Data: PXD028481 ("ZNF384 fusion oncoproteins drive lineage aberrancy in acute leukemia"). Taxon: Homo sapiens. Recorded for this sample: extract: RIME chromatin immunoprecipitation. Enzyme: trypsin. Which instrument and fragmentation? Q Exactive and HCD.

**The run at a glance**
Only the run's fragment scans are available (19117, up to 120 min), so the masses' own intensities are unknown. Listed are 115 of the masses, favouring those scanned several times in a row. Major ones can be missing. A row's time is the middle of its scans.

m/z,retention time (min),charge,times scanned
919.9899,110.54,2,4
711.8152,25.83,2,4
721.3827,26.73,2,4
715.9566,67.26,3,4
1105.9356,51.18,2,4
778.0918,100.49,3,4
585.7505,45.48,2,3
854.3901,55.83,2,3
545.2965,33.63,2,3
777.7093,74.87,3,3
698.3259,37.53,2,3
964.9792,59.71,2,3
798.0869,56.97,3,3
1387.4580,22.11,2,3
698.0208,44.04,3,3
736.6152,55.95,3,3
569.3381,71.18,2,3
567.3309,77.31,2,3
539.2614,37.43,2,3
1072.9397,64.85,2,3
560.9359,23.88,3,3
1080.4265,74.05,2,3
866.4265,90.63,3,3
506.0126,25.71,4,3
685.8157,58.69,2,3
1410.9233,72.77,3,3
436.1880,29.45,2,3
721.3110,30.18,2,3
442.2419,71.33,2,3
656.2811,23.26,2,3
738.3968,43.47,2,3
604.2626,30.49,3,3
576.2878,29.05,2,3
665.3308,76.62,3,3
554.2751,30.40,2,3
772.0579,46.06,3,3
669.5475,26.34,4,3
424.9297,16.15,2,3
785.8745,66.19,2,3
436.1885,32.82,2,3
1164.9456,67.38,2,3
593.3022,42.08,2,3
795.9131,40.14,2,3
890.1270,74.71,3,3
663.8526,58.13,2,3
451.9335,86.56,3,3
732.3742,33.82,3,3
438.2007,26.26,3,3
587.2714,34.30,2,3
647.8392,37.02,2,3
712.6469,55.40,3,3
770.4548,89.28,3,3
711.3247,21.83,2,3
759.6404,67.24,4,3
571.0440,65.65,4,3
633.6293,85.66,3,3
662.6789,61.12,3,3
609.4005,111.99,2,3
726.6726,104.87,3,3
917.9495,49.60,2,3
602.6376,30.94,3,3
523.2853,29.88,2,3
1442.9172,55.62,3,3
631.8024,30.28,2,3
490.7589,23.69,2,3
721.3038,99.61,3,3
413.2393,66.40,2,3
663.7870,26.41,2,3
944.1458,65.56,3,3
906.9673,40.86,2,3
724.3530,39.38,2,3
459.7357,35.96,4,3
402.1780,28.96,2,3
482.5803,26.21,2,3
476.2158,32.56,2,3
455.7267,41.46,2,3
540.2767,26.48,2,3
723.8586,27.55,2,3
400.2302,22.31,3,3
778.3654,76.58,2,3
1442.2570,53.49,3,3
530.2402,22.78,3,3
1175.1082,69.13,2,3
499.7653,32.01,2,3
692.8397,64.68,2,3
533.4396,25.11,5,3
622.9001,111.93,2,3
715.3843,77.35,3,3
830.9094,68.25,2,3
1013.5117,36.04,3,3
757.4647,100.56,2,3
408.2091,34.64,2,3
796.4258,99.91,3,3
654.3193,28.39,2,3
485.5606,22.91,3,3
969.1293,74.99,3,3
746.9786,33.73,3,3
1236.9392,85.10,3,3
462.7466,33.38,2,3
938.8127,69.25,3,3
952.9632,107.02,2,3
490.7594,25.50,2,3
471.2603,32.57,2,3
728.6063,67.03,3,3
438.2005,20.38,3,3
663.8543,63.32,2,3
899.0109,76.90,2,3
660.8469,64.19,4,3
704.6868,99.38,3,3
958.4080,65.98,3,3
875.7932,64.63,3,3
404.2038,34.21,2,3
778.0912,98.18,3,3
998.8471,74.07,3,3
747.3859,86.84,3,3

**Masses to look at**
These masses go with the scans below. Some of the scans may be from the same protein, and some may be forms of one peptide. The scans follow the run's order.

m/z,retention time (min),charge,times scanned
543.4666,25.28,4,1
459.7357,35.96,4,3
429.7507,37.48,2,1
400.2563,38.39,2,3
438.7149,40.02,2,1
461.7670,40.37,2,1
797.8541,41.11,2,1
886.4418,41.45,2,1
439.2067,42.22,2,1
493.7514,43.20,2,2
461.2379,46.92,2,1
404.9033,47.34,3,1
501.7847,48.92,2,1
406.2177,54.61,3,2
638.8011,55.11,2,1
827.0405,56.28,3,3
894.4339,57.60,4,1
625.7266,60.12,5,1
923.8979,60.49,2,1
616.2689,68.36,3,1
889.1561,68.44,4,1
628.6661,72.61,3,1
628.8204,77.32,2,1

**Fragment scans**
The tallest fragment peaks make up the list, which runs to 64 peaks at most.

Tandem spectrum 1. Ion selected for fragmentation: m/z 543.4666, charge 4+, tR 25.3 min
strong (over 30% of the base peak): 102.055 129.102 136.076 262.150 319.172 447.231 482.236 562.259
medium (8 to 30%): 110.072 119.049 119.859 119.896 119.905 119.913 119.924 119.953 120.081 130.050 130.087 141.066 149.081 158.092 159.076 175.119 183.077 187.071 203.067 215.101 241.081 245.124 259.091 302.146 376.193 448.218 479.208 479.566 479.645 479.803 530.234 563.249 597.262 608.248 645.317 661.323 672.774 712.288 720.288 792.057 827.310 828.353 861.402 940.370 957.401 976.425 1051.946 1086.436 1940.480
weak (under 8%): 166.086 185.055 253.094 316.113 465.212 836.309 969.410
Peak assignments: 175.12 y1+ +R | 262.15 y2+ +S | 319.17 y3+ +G | 482.24 y4+ +Y | 597.26 y5+ +D | 712.29 y6+ +D | 827.31 y7+ +D | 828.35 b7+ | 957.40 b8+ +E | 479.21 b8++ | 1086.44 b9+ +E | 608.25 b10++ +E | 672.77 b11++ +E | 158.09 y1-NH3+ | 245.12 y2-NH3+ | 302.15 y3-NH3+ | 465.21 y4-NH3+ | 940.37 b8-NH3+ | 836.31 b14-H2O++ | 159.08 GE-CO internal | 187.07 GE internal | 241.08 EE-H2O internal | 253.09 HD internal | 259.09 EE internal | 316.11 GEE internal | 102.06 E immonium | 110.07 H immonium | 120.08 F immonium | 136.08 Y immonium
Putative peptide: KFNHDGEEEEEDDDYGSR
Assignment confidence: 0.99
Also possible: n/a

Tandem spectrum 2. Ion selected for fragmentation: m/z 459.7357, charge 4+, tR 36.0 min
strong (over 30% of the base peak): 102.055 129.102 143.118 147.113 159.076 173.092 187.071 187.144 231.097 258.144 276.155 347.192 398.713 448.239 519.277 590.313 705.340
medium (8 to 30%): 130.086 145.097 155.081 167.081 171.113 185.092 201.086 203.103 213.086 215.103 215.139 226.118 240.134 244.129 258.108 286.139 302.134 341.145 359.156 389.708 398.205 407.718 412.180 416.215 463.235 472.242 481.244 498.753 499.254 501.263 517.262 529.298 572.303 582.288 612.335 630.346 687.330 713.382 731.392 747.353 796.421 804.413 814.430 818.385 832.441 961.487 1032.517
Peak assignments: 147.11 y1+ +K | 276.16 y2+ +E | 347.19 y3+ +A | 448.24 y4+ +T | 519.28 y5+ +A | 590.31 y6+ +A | 705.34 y7+ +D | 804.41 y8+ +V | 747.35 y15++ | 215.14 b2+ +TL | 529.30 b5+ +KGE | 630.35 b6+ +T | 731.39 b7+ +T | 832.44 b8+ +T | 961.49 b9+ +E | 481.24 b9++ | 1032.52 b10+ +A | 129.10 y1-H2O+ | 130.09 y1-NH3+ | 258.14 y2-H2O+ | 501.26 y5-H2O+ | 572.30 y6-H2O+ | 687.33 y7-H2O+ | 612.34 b6-H2O+ | 713.38 b7-H2O+ | 814.43 b8-H2O+ | 407.72 b8-H2O++ | 472.24 b9-H2O++ | 187.14 a2+ | 143.12 AV-CO internal | 145.10 AT-CO internal | 155.08 AT-H2O internal | 159.08 GE-CO internal | 171.11 AV internal | 173.09 AT internal | 185.09 TT-H2O internal | 187.07 GE internal | 201.09 EA internal | 203.10 TT internal | 213.09 ET-H2O internal | 215.10 VD internal | 226.12 AAT-H2O internal | 231.10 ET internal | 244.13 AAT internal | 258.11 DAA internal | 286.14 AVD internal | 302.13 TEA internal | 359.16 DAAT internal | 416.22 KGET internal | 102.06 E immonium
Putative peptide: TLKGETTTEAVDAATAEK
Assignment confidence: 0.99
Also possible: n/a

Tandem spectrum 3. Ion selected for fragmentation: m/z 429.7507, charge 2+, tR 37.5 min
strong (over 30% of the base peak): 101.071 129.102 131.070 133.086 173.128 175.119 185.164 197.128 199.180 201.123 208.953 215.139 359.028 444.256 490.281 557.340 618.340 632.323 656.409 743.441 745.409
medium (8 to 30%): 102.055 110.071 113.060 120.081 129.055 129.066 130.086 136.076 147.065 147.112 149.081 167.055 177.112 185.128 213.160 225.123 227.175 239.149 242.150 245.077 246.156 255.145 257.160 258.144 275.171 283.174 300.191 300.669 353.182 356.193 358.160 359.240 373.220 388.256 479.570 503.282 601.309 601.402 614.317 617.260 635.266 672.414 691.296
Peak assignments: 147.11 y1+ +K | 275.17 y2+ +Q | 388.26 y3+ +L | 503.28 y4+ +D | 632.32 y5+ +E | 745.41 y6+ +L | 227.18 b2+ +LL | 129.10 y1-H2O+ | 130.09 y1-NH3+ | 257.16 y2-H2O+ | 258.14 y2-NH3+ | 614.32 y5-H2O+ | 199.18 a2+ | 101.07 Q immonium | 102.06 E immonium
Putative peptide: LLEDLQK
Assignment confidence: 0.95
Also possible: n/a

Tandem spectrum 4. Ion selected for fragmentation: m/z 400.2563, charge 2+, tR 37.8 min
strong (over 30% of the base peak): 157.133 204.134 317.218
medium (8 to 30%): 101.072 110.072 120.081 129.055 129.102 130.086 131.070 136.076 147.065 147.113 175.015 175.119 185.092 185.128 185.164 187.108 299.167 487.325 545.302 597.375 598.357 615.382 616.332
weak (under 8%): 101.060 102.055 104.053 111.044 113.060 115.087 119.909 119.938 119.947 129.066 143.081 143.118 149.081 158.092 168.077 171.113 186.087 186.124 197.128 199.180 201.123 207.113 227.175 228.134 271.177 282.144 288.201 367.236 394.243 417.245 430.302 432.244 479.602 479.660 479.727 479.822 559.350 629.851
Peak assignments: 147.11 y1+ +K | 204.13 y2+ +G | 317.22 y3+ +L | 430.30 y4+ +I | 487.33 y5+ +G | 615.38 y6+ +Q | 185.13 b2+ +AI | 129.10 y1-H2O+ | 130.09 y1-NH3+ | 186.12 y2-H2O+ | 187.11 y2-NH3+ | 598.36 y6-NH3+ | 157.13 a2+ | 143.12 GI-CO internal | 158.09 QG-CO internal | 171.11 GI internal | 186.09 QG internal | 199.18 IL-CO internal | 227.18 IL internal | 101.07 Q immonium
Putative peptide: AIQGILGK
Assignment confidence: 0.99
Also possible: n/a

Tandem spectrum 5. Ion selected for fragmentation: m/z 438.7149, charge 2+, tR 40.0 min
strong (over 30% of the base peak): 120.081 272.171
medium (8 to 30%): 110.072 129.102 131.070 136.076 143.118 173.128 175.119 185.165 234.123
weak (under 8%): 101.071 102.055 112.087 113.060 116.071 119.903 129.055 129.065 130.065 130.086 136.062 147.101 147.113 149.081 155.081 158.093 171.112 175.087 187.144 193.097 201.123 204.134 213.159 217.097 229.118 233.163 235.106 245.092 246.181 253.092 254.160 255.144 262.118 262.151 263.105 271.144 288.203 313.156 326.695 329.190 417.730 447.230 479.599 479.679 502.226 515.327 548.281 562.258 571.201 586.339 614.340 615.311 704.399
Peak assignments: 175.12 y1+ +R | 272.17 y2+ +P | 502.23 y4+ +DD | 615.31 y5+ +L | 262.12 b2+ +NF | 158.09 y1-NH3+ | 254.16 y2-H2O+ | 255.14 y2-NH3+ | 245.09 b2-NH3+ | 234.12 a2+ | 201.12 LD-CO internal | 229.12 LD internal | 112.09 R-NH3 immonium | 120.08 F immonium
Putative peptide: NFLDDPR
Assignment confidence: 0.95
Also possible: n/a

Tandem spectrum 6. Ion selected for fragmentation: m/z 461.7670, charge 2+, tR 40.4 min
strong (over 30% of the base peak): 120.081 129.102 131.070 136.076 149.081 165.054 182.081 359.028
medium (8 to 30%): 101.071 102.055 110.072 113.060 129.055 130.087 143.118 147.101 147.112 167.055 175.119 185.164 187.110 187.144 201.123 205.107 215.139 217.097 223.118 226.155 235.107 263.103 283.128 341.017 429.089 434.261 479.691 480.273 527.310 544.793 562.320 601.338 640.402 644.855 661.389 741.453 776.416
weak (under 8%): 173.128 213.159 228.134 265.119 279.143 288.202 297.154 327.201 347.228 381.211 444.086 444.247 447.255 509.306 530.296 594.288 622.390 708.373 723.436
Peak assignments: 182.08 y1+ +Y | 283.13 y2+ +T | 226.16 b2+ +KP | 327.20 b3+ +T | 640.40 b6+ +VTL | 741.45 b7+ +T | 265.12 y2-H2O+ | 776.42 y7-H2O+ | 509.31 b5-H2O+ | 622.39 b6-H2O+ | 723.44 b7-H2O+ | 136.08 Y immonium
Putative peptide: KPTVTLTY
Assignment confidence: 0.99
Also possible: n/a

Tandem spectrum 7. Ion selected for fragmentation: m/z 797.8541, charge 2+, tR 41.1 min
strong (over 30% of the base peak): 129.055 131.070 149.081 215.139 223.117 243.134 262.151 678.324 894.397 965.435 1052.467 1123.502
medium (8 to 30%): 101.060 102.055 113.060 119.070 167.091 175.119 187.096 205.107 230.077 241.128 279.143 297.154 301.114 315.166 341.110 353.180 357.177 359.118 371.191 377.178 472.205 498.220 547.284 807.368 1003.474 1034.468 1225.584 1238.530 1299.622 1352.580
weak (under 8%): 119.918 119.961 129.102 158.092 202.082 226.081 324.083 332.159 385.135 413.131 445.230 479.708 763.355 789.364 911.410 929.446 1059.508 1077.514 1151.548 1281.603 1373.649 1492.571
Peak assignments: 175.12 y1+ +R | 262.15 y2+ +S | 377.18 y3+ +D | 547.28 y5+ +GL | 678.32 y6+ +M | 807.37 y7+ +E | 894.40 y8+ +S | 965.44 y9+ +A | 1052.47 y10+ +S | 1123.50 y11+ +A | 1238.53 y12+ +D | 1352.58 y13+ +N | 243.13 b2+ +LE | 357.18 b3+ +N | 472.21 b4+ +D | 158.09 y1-NH3+ | 215.14 a2+ | 202.08 ND-CO internal | 230.08 ND internal | 301.11 NDA internal | 341.11 END-H2O internal | 359.12 END internal | 102.06 E immonium
Putative peptide: LENDASASEMGLDSR
Assignment confidence: 0.99
Also possible: n/a

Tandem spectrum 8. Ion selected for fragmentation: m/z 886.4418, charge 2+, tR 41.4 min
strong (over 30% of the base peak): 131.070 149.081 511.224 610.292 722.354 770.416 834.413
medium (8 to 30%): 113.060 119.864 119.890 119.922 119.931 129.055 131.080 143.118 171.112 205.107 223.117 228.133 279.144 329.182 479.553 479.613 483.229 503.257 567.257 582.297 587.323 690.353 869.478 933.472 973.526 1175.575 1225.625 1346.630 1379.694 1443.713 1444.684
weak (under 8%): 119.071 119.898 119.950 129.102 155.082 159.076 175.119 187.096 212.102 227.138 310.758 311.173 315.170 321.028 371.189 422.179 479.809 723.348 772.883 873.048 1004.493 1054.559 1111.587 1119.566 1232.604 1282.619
Peak assignments: 175.12 y1+ +R | 567.26 y5+ | 834.41 y8+ +PGI | 933.47 y9+ +V | 1175.58 y13+ | 1232.60 y14+ +G | 1346.63 y16+ +GG | 1443.71 y17+ +P | 722.35 y17++ | 772.88 y18++ +T | 171.11 b2+ +AV | 228.13 b3+ +G | 329.18 b4+ +T | 503.26 y5-CH4SO+ | 770.42 y8-CH4SO+ | 869.48 y9-CH4SO+ | 1054.56 y12-CH4SO+ | 1111.59 y13-CH4SO+ | 1225.63 y15-CH4SO+ | 1379.69 y17-CH4SO+ | 690.35 y17-CH4SO++ | 311.17 b4-H2O+ | 143.12 a2+ | 212.10 PGG internal
Putative peptide: AVGTPGGGGGGAVPGISAM(ox)SR
Assignment confidence: 0.99
Also possible: n/a

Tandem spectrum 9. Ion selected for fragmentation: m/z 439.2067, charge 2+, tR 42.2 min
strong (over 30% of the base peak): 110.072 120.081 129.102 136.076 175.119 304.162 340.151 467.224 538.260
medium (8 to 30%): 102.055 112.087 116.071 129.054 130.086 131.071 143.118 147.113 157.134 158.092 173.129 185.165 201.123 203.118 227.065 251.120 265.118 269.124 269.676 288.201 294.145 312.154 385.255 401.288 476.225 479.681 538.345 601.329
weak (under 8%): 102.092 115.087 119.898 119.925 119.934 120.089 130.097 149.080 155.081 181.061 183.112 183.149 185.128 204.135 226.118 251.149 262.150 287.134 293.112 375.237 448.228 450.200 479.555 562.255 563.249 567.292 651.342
Peak assignments: 175.12 y1+ +R | 304.16 y2+ +E | 467.22 y3+ +Y | 538.26 y4+ +A | 651.34 y5+ +L | 227.07 b2+ +(pyro)-QD | 340.15 b3+ +L | 158.09 y1-NH3+ | 287.13 y2-NH3+ | 450.20 y3-NH3+ | 312.15 a3+ | 157.13 LA-CO internal | 185.13 LA internal | 265.12 YE-CO internal | 293.11 YE internal | 102.06 E immonium | 112.09 R-NH3 immonium | 136.08 Y immonium
Putative peptide: (pyro)-QDLAYER
Assignment confidence: 0.99
Also possible: n/a

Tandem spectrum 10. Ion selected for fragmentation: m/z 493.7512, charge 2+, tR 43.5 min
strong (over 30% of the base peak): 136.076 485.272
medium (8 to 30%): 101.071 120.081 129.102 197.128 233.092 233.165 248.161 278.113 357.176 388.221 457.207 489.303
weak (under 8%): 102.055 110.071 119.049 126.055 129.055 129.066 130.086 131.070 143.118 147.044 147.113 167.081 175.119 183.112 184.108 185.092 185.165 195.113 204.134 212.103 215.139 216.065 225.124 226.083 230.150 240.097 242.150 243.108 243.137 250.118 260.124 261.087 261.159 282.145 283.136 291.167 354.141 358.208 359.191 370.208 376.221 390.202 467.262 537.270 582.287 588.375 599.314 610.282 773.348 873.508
Peak assignments: 147.11 y1+ +K | 204.13 y2+ +G | 291.17 y3+ +S | 388.22 y4+ +P | 485.27 y5+ +P | 243.14 y5++ | 599.31 y6+ +N | 225.12 b2+ +(pyro)-QI | 129.10 y1-H2O+ | 130.09 y1-NH3+ | 370.21 y4-H2O+ | 467.26 y5-H2O+ | 582.29 y6-NH3+ | 197.13 a2+ | 167.08 PS-H2O internal | 184.11 NP-CO internal | 185.09 PS internal | 195.11 PP internal | 212.10 NP internal | 250.12 YN-CO internal | 278.11 YN internal | 282.15 PPS internal | 101.07 Q immonium | 136.08 Y immonium
Putative peptide: (pyro)-QIYNPPSGK
Assignment confidence: 0.99
Also possible: n/a
Looks chimeric with: FLEQQNQVLQTK, 3+, precursor 492.60. Ions: 248.16 y2+ | 261.16 b2+ | 376.22 y3+ | 390.20 b3+ | 489.30 y4+ | 588.38 y5+

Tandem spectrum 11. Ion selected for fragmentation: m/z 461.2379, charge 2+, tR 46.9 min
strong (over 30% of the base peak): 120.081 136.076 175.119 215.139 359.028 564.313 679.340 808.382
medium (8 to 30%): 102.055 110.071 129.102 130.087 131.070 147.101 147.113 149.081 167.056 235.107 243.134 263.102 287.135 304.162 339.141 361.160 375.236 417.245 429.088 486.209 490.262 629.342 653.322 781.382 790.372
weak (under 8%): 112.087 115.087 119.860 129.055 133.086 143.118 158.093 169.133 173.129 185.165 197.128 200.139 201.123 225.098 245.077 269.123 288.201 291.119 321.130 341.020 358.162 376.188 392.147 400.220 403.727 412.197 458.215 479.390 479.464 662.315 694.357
Peak assignments: 175.12 y1+ +R | 304.16 y2+ +E | 417.25 y3+ +L | 564.31 y4+ +F | 679.34 y5+ +D | 808.38 y6+ +E | 243.13 b2+ +IE | 358.16 b3+ +D | 158.09 y1-NH3+ | 287.14 y2-NH3+ | 400.22 y3-NH3+ | 662.32 y5-NH3+ | 790.37 y6-H2O+ | 215.14 a2+ | 235.11 DF-CO internal | 245.08 ED internal | 263.10 DF internal | 376.19 DFL internal | 392.15 EDF internal | 102.06 E immonium | 112.09 R-NH3 immonium | 120.08 F immonium
Putative peptide: IEDFLER
Assignment confidence: 0.99
Also possible: n/a

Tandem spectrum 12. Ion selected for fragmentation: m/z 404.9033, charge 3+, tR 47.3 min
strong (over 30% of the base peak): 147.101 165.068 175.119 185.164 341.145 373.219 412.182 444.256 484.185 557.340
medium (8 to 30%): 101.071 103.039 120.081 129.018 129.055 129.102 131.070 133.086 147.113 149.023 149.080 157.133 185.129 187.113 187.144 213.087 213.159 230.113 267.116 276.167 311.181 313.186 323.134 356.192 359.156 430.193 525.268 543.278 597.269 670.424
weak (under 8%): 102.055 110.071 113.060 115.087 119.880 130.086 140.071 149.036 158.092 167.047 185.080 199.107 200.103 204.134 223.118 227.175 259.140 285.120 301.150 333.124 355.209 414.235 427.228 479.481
Peak assignments: 175.12 y1+ +R | 276.17 y2+ +T | 373.22 y3+ +P | 187.11 y3++ | 444.26 y4+ +A | 557.34 y5+ +L | 670.42 y6+ +I | 359.16 b3+ +ETQ | 430.19 b4+ +A | 543.28 b5+ +L | 158.09 y1-NH3+ | 259.14 y2-NH3+ | 355.21 y3-H2O+ | 356.19 y3-NH3+ | 427.23 y4-NH3+ | 213.09 b2-H2O+ | 341.15 b3-H2O+ | 412.18 b4-H2O+ | 525.27 b5-H2O+ | 102.06 a1+ | 157.13 AL-CO internal | 185.13 AL internal | 199.11 PT internal | 200.10 QA internal | 227.18 LI internal | 230.11 TQ internal | 301.15 TQA internal | 313.19 QAL internal | 414.24 TQAL internal | 101.07 Q immonium
Putative peptide: ETQALILAPTR
Assignment confidence: 0.99
Also possible: n/a

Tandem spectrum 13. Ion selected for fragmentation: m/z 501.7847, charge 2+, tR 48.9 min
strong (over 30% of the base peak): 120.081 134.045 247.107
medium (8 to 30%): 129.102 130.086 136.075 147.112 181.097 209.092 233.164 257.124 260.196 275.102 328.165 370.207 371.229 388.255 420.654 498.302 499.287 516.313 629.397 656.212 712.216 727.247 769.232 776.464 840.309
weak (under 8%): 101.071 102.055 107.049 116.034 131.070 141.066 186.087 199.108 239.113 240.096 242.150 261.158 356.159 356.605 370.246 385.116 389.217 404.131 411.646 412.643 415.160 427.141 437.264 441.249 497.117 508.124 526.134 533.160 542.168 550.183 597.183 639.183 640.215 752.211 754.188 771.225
Peak assignments: 147.11 y1+ +K | 260.20 y2+ +L | 388.26 y3+ +Q | 516.31 y4+ +Q | 629.40 y5+ +L | 776.46 y6+ +F | 437.26 y7++ +P | 129.10 y1-H2O+ | 130.09 y1-NH3+ | 370.25 y3-H2O+ | 371.23 y3-NH3+ | 498.30 y4-H2O+ | 499.29 y4-NH3+ | 209.09 b2-H2O+ | 356.16 b3-H2O+ | 102.06 a1+ | 199.11 a2+ | 370.21 LQQ internal | 389.22 FLQ internal | 101.07 Q immonium | 120.08 F immonium
Putative peptide: EPFLQQLK
Assignment confidence: 0.99
Also possible: n/a

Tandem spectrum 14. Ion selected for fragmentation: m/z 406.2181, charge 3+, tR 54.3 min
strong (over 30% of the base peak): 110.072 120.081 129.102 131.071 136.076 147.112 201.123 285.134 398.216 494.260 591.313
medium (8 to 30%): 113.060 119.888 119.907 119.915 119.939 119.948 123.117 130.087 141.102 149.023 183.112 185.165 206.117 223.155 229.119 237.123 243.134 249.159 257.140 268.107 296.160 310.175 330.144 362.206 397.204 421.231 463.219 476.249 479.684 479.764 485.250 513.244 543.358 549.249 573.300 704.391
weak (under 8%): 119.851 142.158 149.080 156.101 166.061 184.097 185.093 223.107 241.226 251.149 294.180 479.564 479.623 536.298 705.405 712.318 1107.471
Peak assignments: 147.11 y1+ +K | 310.18 y2+ +Y | 397.20 y3+ +S | 494.26 y4+ +P | 591.31 y5+ +P | 296.16 y5++ | 704.39 y6+ +I | 421.23 y7++ +H | 229.12 b2+ +DL | 513.24 b4+ +FH | 129.10 y1-H2O+ | 130.09 y1-NH3+ | 476.25 y4-H2O+ | 573.30 y5-H2O+ | 201.12 a2+ | 485.25 a4+ | 185.09 PS internal | 223.16 HI-CO internal | 251.15 HI internal | 257.14 FH-CO internal | 285.13 FH internal | 398.22 LFH internal | 110.07 H immonium | 120.08 F immonium | 136.08 Y immonium
Putative peptide: DLFHIPPSYK
Assignment confidence: 0.99
Also possible: n/a

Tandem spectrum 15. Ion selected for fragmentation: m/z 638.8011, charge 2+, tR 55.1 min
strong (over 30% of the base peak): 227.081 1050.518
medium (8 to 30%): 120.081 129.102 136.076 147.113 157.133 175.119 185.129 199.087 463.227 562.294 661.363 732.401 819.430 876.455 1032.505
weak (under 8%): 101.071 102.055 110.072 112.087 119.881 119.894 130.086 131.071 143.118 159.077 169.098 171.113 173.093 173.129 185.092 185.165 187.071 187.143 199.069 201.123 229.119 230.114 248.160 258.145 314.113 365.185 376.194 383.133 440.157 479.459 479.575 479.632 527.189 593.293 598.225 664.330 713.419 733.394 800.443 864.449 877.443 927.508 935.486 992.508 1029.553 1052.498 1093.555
Peak assignments: 175.12 y1+ +R | 376.19 y3+ +NS | 463.23 y4+ +S | 187.07 b2+ +EG | 102.06 a1+ | 159.08 a2+ | 112.09 R-NH3 immonium
Putative peptide: EGGGKPNSSSNSR
Assignment confidence: 0.55
Also possible: n/a
Looks chimeric with: AITGASLADIM(ox)AK, 2+, precursor 639.34. Ions: 147.11 y1+ | 185.13 b2+ | 365.19 y3+ | 593.29 y5+ | 664.33 y6+ | 864.45 y8+ | 935.49 y9+ | 992.51 y10+ | 1093.56 y11+

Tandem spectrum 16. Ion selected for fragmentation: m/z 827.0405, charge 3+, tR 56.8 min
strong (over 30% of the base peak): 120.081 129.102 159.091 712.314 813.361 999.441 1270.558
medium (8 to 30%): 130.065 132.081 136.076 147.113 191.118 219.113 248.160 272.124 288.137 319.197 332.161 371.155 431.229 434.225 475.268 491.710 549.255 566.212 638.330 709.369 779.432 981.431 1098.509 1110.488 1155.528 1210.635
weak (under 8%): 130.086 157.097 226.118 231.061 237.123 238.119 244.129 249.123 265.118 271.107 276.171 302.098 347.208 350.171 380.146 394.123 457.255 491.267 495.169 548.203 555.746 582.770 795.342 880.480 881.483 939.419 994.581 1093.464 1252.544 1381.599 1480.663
Peak assignments: 147.11 y1+ +K | 248.16 y2+ +T | 319.20 y3+ +A | 434.23 y4+ +D | 549.26 y5+ +D | 712.31 y6+ +Y | 813.36 y7+ +T | 999.44 y8+ +W | 1098.51 y9+ +V | 1155.53 y10+ +G | 1270.56 y11+ +D | 219.11 b2+ +AF | 347.21 b3+ +K | 475.27 b4+ +Q | 638.33 b5+ +Y | 709.37 b6+ +A | 939.42 b8+ +N(deam)D | 1110.49 b10+ +NG | 555.75 b10++ | 1381.60 b13+ +VDG | 1480.66 b14+ +V | 129.10 y1-H2O+ | 130.09 y1-NH3+ | 981.43 y8-H2O+ | 491.71 y8-NH3++ | 1252.54 y11-H2O+ | 457.26 b4-H2O+ | 1093.46 b10-NH3+ | 191.12 a2+ | 157.10 GV internal | 231.06 N(deam)D internal | 237.12 TY-CO internal | 265.12 TY internal | 272.12 GVD internal | 276.17 FK internal | 302.10 AN(deam)D internal | 380.15 TYD internal | 394.12 YDD internal | 495.17 TYDD internal | 120.08 F immonium | 136.08 Y immonium | 159.09 W immonium
Putative peptide: AFKQYAN(deam)DNGVDGVWTYDDATK
Assignment confidence: 0.85
Also possible: AFKQYANDN(deam)GVDGVWTYDDATK - 0.10

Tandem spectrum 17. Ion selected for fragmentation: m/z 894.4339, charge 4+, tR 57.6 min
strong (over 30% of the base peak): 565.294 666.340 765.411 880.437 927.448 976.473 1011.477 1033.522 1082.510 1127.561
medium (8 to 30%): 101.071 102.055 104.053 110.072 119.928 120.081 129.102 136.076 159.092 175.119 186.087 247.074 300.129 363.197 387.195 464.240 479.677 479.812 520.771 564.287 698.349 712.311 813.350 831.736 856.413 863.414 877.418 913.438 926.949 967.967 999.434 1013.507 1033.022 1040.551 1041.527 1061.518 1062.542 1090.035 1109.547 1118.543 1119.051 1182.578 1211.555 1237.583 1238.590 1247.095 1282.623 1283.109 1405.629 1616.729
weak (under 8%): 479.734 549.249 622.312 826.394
Peak assignments: 175.12 y1+ +R | 363.20 y3+ +ST | 464.24 y4+ +T | 565.29 y5+ +T | 666.34 y6+ +T | 765.41 y7+ +V | 880.44 y8+ +D | 1011.48 y9+ +M | 1082.51 y10+ +A | 1211.56 y11+ +E | 387.20 b3+ +TER | 698.35 b6+ +PVN(deam) | 856.41 b8+ +SA | 927.45 b9+ +A | 1040.55 b10+ +L | 520.77 b10++ | 1127.56 b11+ +S | 564.29 b11++ | 1616.73 b15+ | 877.42 b16++ +H | 926.95 b17++ +V | 976.47 b18++ +V | 1033.02 b19++ +L | 1061.52 b20++ +G | 1090.04 b21++ +G | 1118.54 b22++ +G | 1182.58 b23++ +Q | 1247.10 b24++ +E | 831.74 b24+++ | 1282.62 b25++ +A | 1405.63 b27++ +MD | 863.41 y8-NH3+ | 1109.55 b11-H2O+ | 967.97 b18-NH3++ | 1238.59 b24-NH3++ | 186.09 GQ internal | 247.07 MD internal | 300.13 GGGQ internal | 101.07 Q immonium | 102.06 E immonium | 104.05 M immonium | 110.07 H immonium | 136.08 Y immonium | 1033.52 b19++ M+1 | 1119.05 b22++ M+1
Putative peptide: TERPVN(deam)SAALSPNYDHVVLGGGQEAMDVTTTSTR
Assignment confidence: 0.95
Also possible: n/a

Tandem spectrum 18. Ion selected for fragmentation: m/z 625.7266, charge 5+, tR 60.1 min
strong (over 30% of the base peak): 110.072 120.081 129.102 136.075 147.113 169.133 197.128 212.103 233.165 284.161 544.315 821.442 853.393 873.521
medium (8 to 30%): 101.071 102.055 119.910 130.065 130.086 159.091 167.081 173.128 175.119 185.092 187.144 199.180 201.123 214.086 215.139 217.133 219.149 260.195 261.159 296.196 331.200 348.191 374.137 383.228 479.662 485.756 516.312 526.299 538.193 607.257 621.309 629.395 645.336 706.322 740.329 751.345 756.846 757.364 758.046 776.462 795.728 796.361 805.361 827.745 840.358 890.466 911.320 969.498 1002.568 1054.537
Peak assignments: 147.11 y1+ +K | 260.20 y2+ +L | 516.31 y4+ +QQ | 629.40 y5+ +L | 776.46 y6+ +F | 873.52 y7+ +P | 1002.57 y8+ +E | 821.44 y13++ | 1054.54 y17++ | 795.73 y19+++ +NY | 261.16 b2+ +FL | 348.19 b3+ +S | 544.32 b5+ +PV | 129.10 y1-H2O+ | 130.09 y1-NH3+ | 526.30 b5-H2O+ | 233.17 a2+ | 284.16 SPV internal | 296.20 PVV internal | 383.23 SPVV internal | 101.07 Q immonium | 102.06 E immonium | 110.07 H immonium | 120.08 F immonium | 136.08 Y immonium
Putative peptide: FLSPVVPNYDN(deam)VHPNYHKEPFLQQLK
Assignment confidence: 0.45
Also possible: FLSPVVPNYDNVHPNYHKEPFLQQLK via the M+1 peak - 0.35; FLSPVVPN(deam)YDNVHPNYHKEPFLQQLK - 0.05; FLSPVVPNYDNVHPN(deam)YHKEPFLQQLK - 0.05

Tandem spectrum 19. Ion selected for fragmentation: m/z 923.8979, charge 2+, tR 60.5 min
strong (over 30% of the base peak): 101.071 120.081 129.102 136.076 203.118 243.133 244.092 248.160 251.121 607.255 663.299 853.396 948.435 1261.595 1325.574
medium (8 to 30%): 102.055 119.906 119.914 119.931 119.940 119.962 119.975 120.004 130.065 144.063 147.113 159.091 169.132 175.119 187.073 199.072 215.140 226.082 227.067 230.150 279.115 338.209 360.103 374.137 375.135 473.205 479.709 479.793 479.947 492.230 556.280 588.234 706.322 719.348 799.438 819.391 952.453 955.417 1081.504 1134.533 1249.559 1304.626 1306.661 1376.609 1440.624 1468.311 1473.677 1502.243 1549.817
Peak assignments: 147.11 y1+ +K | 248.16 y2+ +T | 492.23 y4+ +DE | 607.26 y5+ +D | 706.32 y6+ +V | 853.40 y7+ +F | 952.45 y8+ +V | 1081.50 y9+ +E | 1325.57 y11+ +PM(ox) | 663.30 y11++ | 1440.62 y12+ +D | 279.12 b2+ +FM | 129.10 y1-H2O+ | 230.15 y2-H2O+ | 1261.60 y11-CH4SO+ | 251.12 a2+ | 360.10 DDE internal | 374.14 PM(ox)E internal | 375.14 MQD internal | 473.21 PM(ox)EV internal | 101.07 Q immonium | 102.06 E immonium | 120.08 F immonium
Putative peptide: FMQDPM(ox)EVFVDDETK
Assignment confidence: 0.99
Also possible: n/a

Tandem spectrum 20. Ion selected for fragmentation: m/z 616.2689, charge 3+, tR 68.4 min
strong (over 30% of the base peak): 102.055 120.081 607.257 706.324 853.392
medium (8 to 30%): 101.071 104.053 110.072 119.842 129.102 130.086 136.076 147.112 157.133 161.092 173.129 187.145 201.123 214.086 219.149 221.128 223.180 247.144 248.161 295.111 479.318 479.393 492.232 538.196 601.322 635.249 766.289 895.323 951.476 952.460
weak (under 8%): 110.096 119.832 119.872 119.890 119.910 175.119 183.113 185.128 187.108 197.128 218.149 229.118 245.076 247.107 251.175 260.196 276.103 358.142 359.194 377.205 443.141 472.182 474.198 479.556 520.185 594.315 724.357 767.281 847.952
Same neutral mass as scan 19, at another charge, but 8 min later. A modification may sit on another residue here, which would move the fragments between the two sites. The peaks in common include that scan's y1+, y2+, y4+, y5+, y6+, y7+ and y8+.
Peak assignments: 147.11 y1+ +K | 248.16 y2+ +T | 377.21 y3+ +E | 492.23 y4+ +D | 607.26 y5+ +D | 706.32 y6+ +V | 853.39 y7+ +F | 952.46 y8+ +V | 295.11 b2+ +FM(ox) | 538.20 b4+ +QD | 635.25 b5+ +P | 766.29 b6+ +M | 895.32 b7+ +E | 129.10 y1-H2O+ | 130.09 y1-NH3+ | 359.19 y3-H2O+ | 474.20 b4-CH4SO+ | 520.19 b4-H2O+ | 201.12 EV-CO internal | 219.15 VF-CO internal | 229.12 EV internal | 245.08 DE internal | 247.14 VF internal | 276.10 M(ox)Q internal | 358.14 PME internal | 101.07 Q immonium | 102.06 E immonium | 104.05 M immonium | 120.08 F immonium
Putative peptide: FM(ox)QDPMEVFVDDETK
Assignment confidence: 0.99
Also possible: n/a

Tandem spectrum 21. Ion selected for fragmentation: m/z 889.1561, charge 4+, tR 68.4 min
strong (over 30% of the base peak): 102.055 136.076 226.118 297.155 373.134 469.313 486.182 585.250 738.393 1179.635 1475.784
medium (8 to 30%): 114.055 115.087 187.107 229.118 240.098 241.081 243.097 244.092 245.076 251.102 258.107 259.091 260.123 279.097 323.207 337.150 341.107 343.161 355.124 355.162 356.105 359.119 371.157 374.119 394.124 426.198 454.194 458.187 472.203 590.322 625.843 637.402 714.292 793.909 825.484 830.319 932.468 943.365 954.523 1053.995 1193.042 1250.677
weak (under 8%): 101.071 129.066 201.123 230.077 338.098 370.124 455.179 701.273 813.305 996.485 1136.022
Peak assignments: 469.31 y4+ | 637.40 y6+ +PA | 825.48 y8+ +ST | 954.52 y9+ +E | 1179.64 y11+ +PQ | 590.32 y11++ | 1250.68 y12+ +A | 625.84 y12++ | 1475.78 y14+ +PQ | 738.39 y14++ | 996.49 y18++ | 1054.00 y19++ +D | 1193.04 y21++ +DY | 114.06 b1+ +(ac)-A | 243.10 b2+ +E | 371.16 b3+ +Q | 486.18 b4+ +D | 585.25 b5+ +V | 714.29 b6+ +E | 943.37 b8+ +ND | 793.91 y15-H2O++ | 343.16 a3+ | 458.19 a4+ | 201.12 VE-CO internal | 226.12 PQ internal | 229.12 VE internal | 230.08 ND internal | 240.10 EQ-H2O internal | 241.08 EE-H2O internal | 244.09 QD internal | 245.08 DE internal | 251.10 DY-CO internal | 258.11 EQ internal | 259.09 EE internal | 279.10 DY internal | 297.16 PQA internal | 323.21 PPK internal | 337.15 EPQ-H2O internal | 341.11 END-H2O internal | 355.12 EQD-H2O internal | 355.16 EPQ internal | 359.12 END internal | 373.13 EQD internal | 374.12 DEE internal | 394.12 DYD internal | 426.20 EPQA internal | 472.20 EQDV internal | 101.07 Q immonium | 102.06 E immonium | 136.08 Y immonium
Putative peptide: (ac)-AEQDVENDLLDYDEEEEPQAPQESTPAPPKK
Assignment confidence: 0.99
Also possible: n/a

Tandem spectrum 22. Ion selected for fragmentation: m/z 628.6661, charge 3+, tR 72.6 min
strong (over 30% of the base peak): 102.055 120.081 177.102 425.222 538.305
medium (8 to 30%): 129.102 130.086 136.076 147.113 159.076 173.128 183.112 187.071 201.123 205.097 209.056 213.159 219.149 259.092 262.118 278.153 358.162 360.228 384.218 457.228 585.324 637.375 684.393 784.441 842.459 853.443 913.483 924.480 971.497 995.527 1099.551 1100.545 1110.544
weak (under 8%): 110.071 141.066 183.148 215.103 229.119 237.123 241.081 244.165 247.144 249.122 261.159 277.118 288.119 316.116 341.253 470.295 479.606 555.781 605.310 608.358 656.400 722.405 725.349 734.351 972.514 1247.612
Peak assignments: 147.11 y1+ +K | 278.15 y2+ +M | 425.22 y3+ +F | 538.31 y4+ +L | 637.38 y5+ +V | 784.44 y6+ +F | 913.48 y7+ +E | 1099.55 y9+ +GE | 341.25 b3+ +KVL | 470.30 b4+ +E | 585.32 b5+ +D | 684.39 b6+ +V | 842.46 b8+ +TG | 971.50 b9+ +E | 1100.55 b10+ +E | 1247.61 b11+ +F | 129.10 y1-H2O+ | 130.09 y1-NH3+ | 384.22 b7-H2O++ | 656.40 a6+ | 141.07 TG-H2O internal | 159.08 TG internal | 173.13 VT-CO internal | 183.11 VT-H2O internal | 187.07 GE internal | 201.12 VT internal | 213.16 VL internal | 215.10 DV internal | 219.15 FV-CO internal | 241.08 EE-H2O internal | 247.14 FV internal | 249.12 EF-CO internal | 259.09 EE internal | 261.16 LF internal | 277.12 EF internal | 288.12 TGE internal | 316.12 GEE internal | 358.16 LED internal | 360.23 FVL internal | 457.23 VLED internal | 102.06 E immonium | 120.08 F immonium
Putative peptide: KVLEDVTGEEFVLFMK
Assignment confidence: 0.99
Also possible: n/a
Looks chimeric with: GFGFVTYATVEEVDAAMNARPHK, 4+, precursor 628.31. Ions: 205.10 b2+ | 262.12 b3+ | 608.36 y5+ | 722.41 y6+ | 853.44 y7+ | 924.48 y8+ | 1110.54 y10+

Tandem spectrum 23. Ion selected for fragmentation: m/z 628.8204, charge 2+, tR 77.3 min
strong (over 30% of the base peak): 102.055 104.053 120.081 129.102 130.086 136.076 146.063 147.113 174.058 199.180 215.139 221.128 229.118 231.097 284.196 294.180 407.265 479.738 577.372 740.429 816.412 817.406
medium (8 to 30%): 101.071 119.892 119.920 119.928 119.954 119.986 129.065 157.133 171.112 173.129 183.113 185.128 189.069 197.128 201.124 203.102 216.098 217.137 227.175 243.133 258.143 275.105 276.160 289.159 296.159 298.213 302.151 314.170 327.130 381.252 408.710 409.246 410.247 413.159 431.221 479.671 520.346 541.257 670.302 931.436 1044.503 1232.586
Peak assignments: 147.11 y1+ +K | 294.18 y2+ +F | 407.27 y3+ +L | 520.35 y4+ +I | 577.37 y5+ +G | 740.43 y6+ +Y | 174.06 b1+ +(ac)-M | 275.11 b2+ +T | 129.10 y1-H2O+ | 130.09 y1-NH3+ | 146.06 a1+ | 284.20 GIL internal | 101.07 Q immonium | 104.05 M immonium | 120.08 F immonium | 136.08 Y immonium
Putative peptide: (ac)-MTNQYGILFK
Assignment confidence: 0.99
Also possible: n/a

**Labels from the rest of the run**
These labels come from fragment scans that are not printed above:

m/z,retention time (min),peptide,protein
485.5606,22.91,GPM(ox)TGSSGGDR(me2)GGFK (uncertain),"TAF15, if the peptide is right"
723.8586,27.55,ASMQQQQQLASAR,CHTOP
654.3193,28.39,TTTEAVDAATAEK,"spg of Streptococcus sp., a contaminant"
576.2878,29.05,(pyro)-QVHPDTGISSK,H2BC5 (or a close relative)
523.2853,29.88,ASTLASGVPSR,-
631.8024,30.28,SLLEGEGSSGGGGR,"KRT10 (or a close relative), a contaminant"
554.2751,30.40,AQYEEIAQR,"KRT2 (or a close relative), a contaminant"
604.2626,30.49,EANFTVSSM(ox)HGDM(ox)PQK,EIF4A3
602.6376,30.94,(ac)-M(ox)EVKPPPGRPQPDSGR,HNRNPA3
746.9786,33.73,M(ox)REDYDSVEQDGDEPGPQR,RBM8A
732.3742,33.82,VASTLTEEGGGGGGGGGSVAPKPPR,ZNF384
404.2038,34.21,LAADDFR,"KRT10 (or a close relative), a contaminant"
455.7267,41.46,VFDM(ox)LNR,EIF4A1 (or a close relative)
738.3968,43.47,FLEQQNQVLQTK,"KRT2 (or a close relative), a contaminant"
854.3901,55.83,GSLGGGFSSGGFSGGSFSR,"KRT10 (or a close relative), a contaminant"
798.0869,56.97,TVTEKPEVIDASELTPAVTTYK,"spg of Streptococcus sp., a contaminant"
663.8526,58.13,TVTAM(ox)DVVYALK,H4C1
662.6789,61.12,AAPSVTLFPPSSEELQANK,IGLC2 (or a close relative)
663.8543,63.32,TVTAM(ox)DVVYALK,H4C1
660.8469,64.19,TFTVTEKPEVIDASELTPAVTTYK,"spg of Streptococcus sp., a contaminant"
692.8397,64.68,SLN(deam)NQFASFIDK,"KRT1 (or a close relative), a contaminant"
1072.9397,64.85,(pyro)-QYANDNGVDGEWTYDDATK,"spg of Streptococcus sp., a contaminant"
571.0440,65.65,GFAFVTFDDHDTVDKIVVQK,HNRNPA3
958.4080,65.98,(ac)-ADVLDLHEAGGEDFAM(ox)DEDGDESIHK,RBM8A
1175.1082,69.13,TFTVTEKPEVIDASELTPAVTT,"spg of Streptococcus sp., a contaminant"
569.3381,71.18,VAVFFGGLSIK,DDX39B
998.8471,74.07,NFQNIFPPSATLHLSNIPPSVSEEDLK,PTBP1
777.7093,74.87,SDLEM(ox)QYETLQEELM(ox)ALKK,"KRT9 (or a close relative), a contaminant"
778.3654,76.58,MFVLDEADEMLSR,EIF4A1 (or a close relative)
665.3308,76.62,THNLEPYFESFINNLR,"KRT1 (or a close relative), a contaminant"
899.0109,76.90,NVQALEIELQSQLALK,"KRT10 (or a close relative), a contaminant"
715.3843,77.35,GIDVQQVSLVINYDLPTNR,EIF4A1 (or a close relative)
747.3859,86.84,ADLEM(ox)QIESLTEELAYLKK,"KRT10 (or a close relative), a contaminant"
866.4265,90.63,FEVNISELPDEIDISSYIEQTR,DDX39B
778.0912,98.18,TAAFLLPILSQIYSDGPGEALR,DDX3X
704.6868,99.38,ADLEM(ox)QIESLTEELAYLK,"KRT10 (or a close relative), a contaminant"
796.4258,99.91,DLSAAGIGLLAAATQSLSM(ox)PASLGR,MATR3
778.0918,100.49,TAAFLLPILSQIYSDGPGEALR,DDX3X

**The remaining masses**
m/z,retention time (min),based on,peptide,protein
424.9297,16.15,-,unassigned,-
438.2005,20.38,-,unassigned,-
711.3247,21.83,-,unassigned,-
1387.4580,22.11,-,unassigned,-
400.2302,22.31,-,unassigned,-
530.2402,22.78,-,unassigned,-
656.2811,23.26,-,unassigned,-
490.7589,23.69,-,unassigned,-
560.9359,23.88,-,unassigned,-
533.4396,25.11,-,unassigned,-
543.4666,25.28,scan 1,KFNHDGEEEEEDDDYGSR,ZC3H14
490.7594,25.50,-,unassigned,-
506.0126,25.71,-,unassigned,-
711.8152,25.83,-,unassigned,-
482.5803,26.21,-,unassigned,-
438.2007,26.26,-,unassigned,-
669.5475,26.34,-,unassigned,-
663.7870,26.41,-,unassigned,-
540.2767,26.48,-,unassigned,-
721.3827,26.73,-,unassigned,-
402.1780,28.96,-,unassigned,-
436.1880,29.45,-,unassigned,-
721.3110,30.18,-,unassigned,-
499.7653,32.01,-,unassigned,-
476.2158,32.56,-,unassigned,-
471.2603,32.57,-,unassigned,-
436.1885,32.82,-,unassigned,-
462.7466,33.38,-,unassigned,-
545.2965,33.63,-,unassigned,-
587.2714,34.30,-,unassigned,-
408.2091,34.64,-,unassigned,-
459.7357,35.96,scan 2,TLKGETTTEAVDAATAEK,"spg of Streptococcus sp., a contaminant"
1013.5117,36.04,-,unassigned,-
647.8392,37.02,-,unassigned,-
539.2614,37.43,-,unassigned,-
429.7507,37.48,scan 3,LLEDLQK,DHX36 (or a close relative)
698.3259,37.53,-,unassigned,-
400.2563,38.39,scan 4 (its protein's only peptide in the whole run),AIQGILGK,TATDN2 (rests on one peptide)
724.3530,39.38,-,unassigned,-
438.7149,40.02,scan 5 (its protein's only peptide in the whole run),NFLDDPR,CCDC9 (rests on one peptide)
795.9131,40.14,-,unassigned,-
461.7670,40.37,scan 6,KPTVTLTY,ZC3H14
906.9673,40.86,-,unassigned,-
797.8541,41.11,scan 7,LENDASASEMGLDSR,ZBTB34
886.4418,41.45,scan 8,AVGTPGGGGGGAVPGISAM(ox)SR,PRRC2A
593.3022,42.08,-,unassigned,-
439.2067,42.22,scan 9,(pyro)-QDLAYER,EIF3L
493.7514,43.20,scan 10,(pyro)-QIYNPPSGK,API5
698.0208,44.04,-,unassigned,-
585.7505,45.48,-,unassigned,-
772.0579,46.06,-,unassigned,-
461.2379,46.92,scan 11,IEDFLER,RPS9
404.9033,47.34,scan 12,ETQALILAPTR,EIF4A3
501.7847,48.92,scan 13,EPFLQQLK,EIF3L
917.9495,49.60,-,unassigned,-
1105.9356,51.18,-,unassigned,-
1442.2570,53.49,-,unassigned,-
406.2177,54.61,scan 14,DLFHIPPSYK,API5
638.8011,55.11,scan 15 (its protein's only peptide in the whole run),EGGGKPNSSSNSR (uncertain),"HCN1, if the peptide is right (rests on one peptide)"
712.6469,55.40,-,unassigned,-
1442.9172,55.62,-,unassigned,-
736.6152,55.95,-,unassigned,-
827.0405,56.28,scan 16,AFKQYAN(deam)DNGVDGVWTYDDATK (site uncertain),"spg of Streptococcus sp., a contaminant"
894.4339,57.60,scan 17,TERPVN(deam)SAALSPNYDHVVLGGGQEAMDVTTTSTR,EIF3I
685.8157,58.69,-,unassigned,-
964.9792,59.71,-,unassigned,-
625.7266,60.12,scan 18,FLSPVVPNYDN(deam)VHPNYHKEPFLQQLK (modification uncertain),EIF3L
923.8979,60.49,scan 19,FMQDPM(ox)EVFVDDETK,DDX39A
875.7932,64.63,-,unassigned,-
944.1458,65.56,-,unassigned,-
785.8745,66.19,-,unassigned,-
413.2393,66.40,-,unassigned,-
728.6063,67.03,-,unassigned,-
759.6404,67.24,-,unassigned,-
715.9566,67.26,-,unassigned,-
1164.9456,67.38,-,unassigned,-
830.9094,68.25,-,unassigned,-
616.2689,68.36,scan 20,FM(ox)QDPMEVFVDDETK,DDX39A
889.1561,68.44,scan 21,(ac)-AEQDVENDLLDYDEEEEPQAPQESTPAPPKK,DDX39A
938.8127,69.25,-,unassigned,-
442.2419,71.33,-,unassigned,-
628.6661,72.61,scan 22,KVLEDVTGEEFVLFMK,API5
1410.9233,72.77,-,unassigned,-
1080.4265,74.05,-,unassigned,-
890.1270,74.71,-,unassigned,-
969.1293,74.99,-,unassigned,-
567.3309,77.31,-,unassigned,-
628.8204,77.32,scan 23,(ac)-MTNQYGILFK,SKIC8
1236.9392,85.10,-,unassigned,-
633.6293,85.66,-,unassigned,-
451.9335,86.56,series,"likely an ethoxylated polymer, in a series with steps of C2H4O",-
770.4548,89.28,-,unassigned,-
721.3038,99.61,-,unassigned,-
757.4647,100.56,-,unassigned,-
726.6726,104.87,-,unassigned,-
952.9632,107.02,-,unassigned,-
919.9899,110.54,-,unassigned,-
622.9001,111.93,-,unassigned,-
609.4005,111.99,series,"likely an ethoxylated polymer, in a series with steps of C2H4O",-

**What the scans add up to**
- Scans 1 and 6: 2 peptides of Zinc finger CCCH domain-containing protein 14 (ZC3H14, Q6PJT7). These scans cover residues 198-205 and 307-324 of its 736 residues.
- Scans 2 and 16: 2 peptides of Immunoglobulin G-binding protein G (spg, P06654, Streptococcus sp.), a common contaminant. These scans cover residues 237-254 and 325-346 of its 448 residues.
- Scans 9, 13 and 18: 3 peptides of Eukaryotic translation initiation factor 3 subunit L (EIF3L, Q9Y262). These scans cover residues 32-38 and 420-445 of its 564 residues.
- Scans 10, 14 and 22: 3 peptides of Apoptosis inhibitor 5 (API5, Q9BZZ5). These scans cover residues 181-196, 427-436 and 479-487 of its 524 residues.
- Scans 19, 20 and 21: 2 peptides of ATP-dependent RNA helicase DDX39A (DDX39A, O00148). These scans cover residues 2-32 and 241-255 of its 427 residues.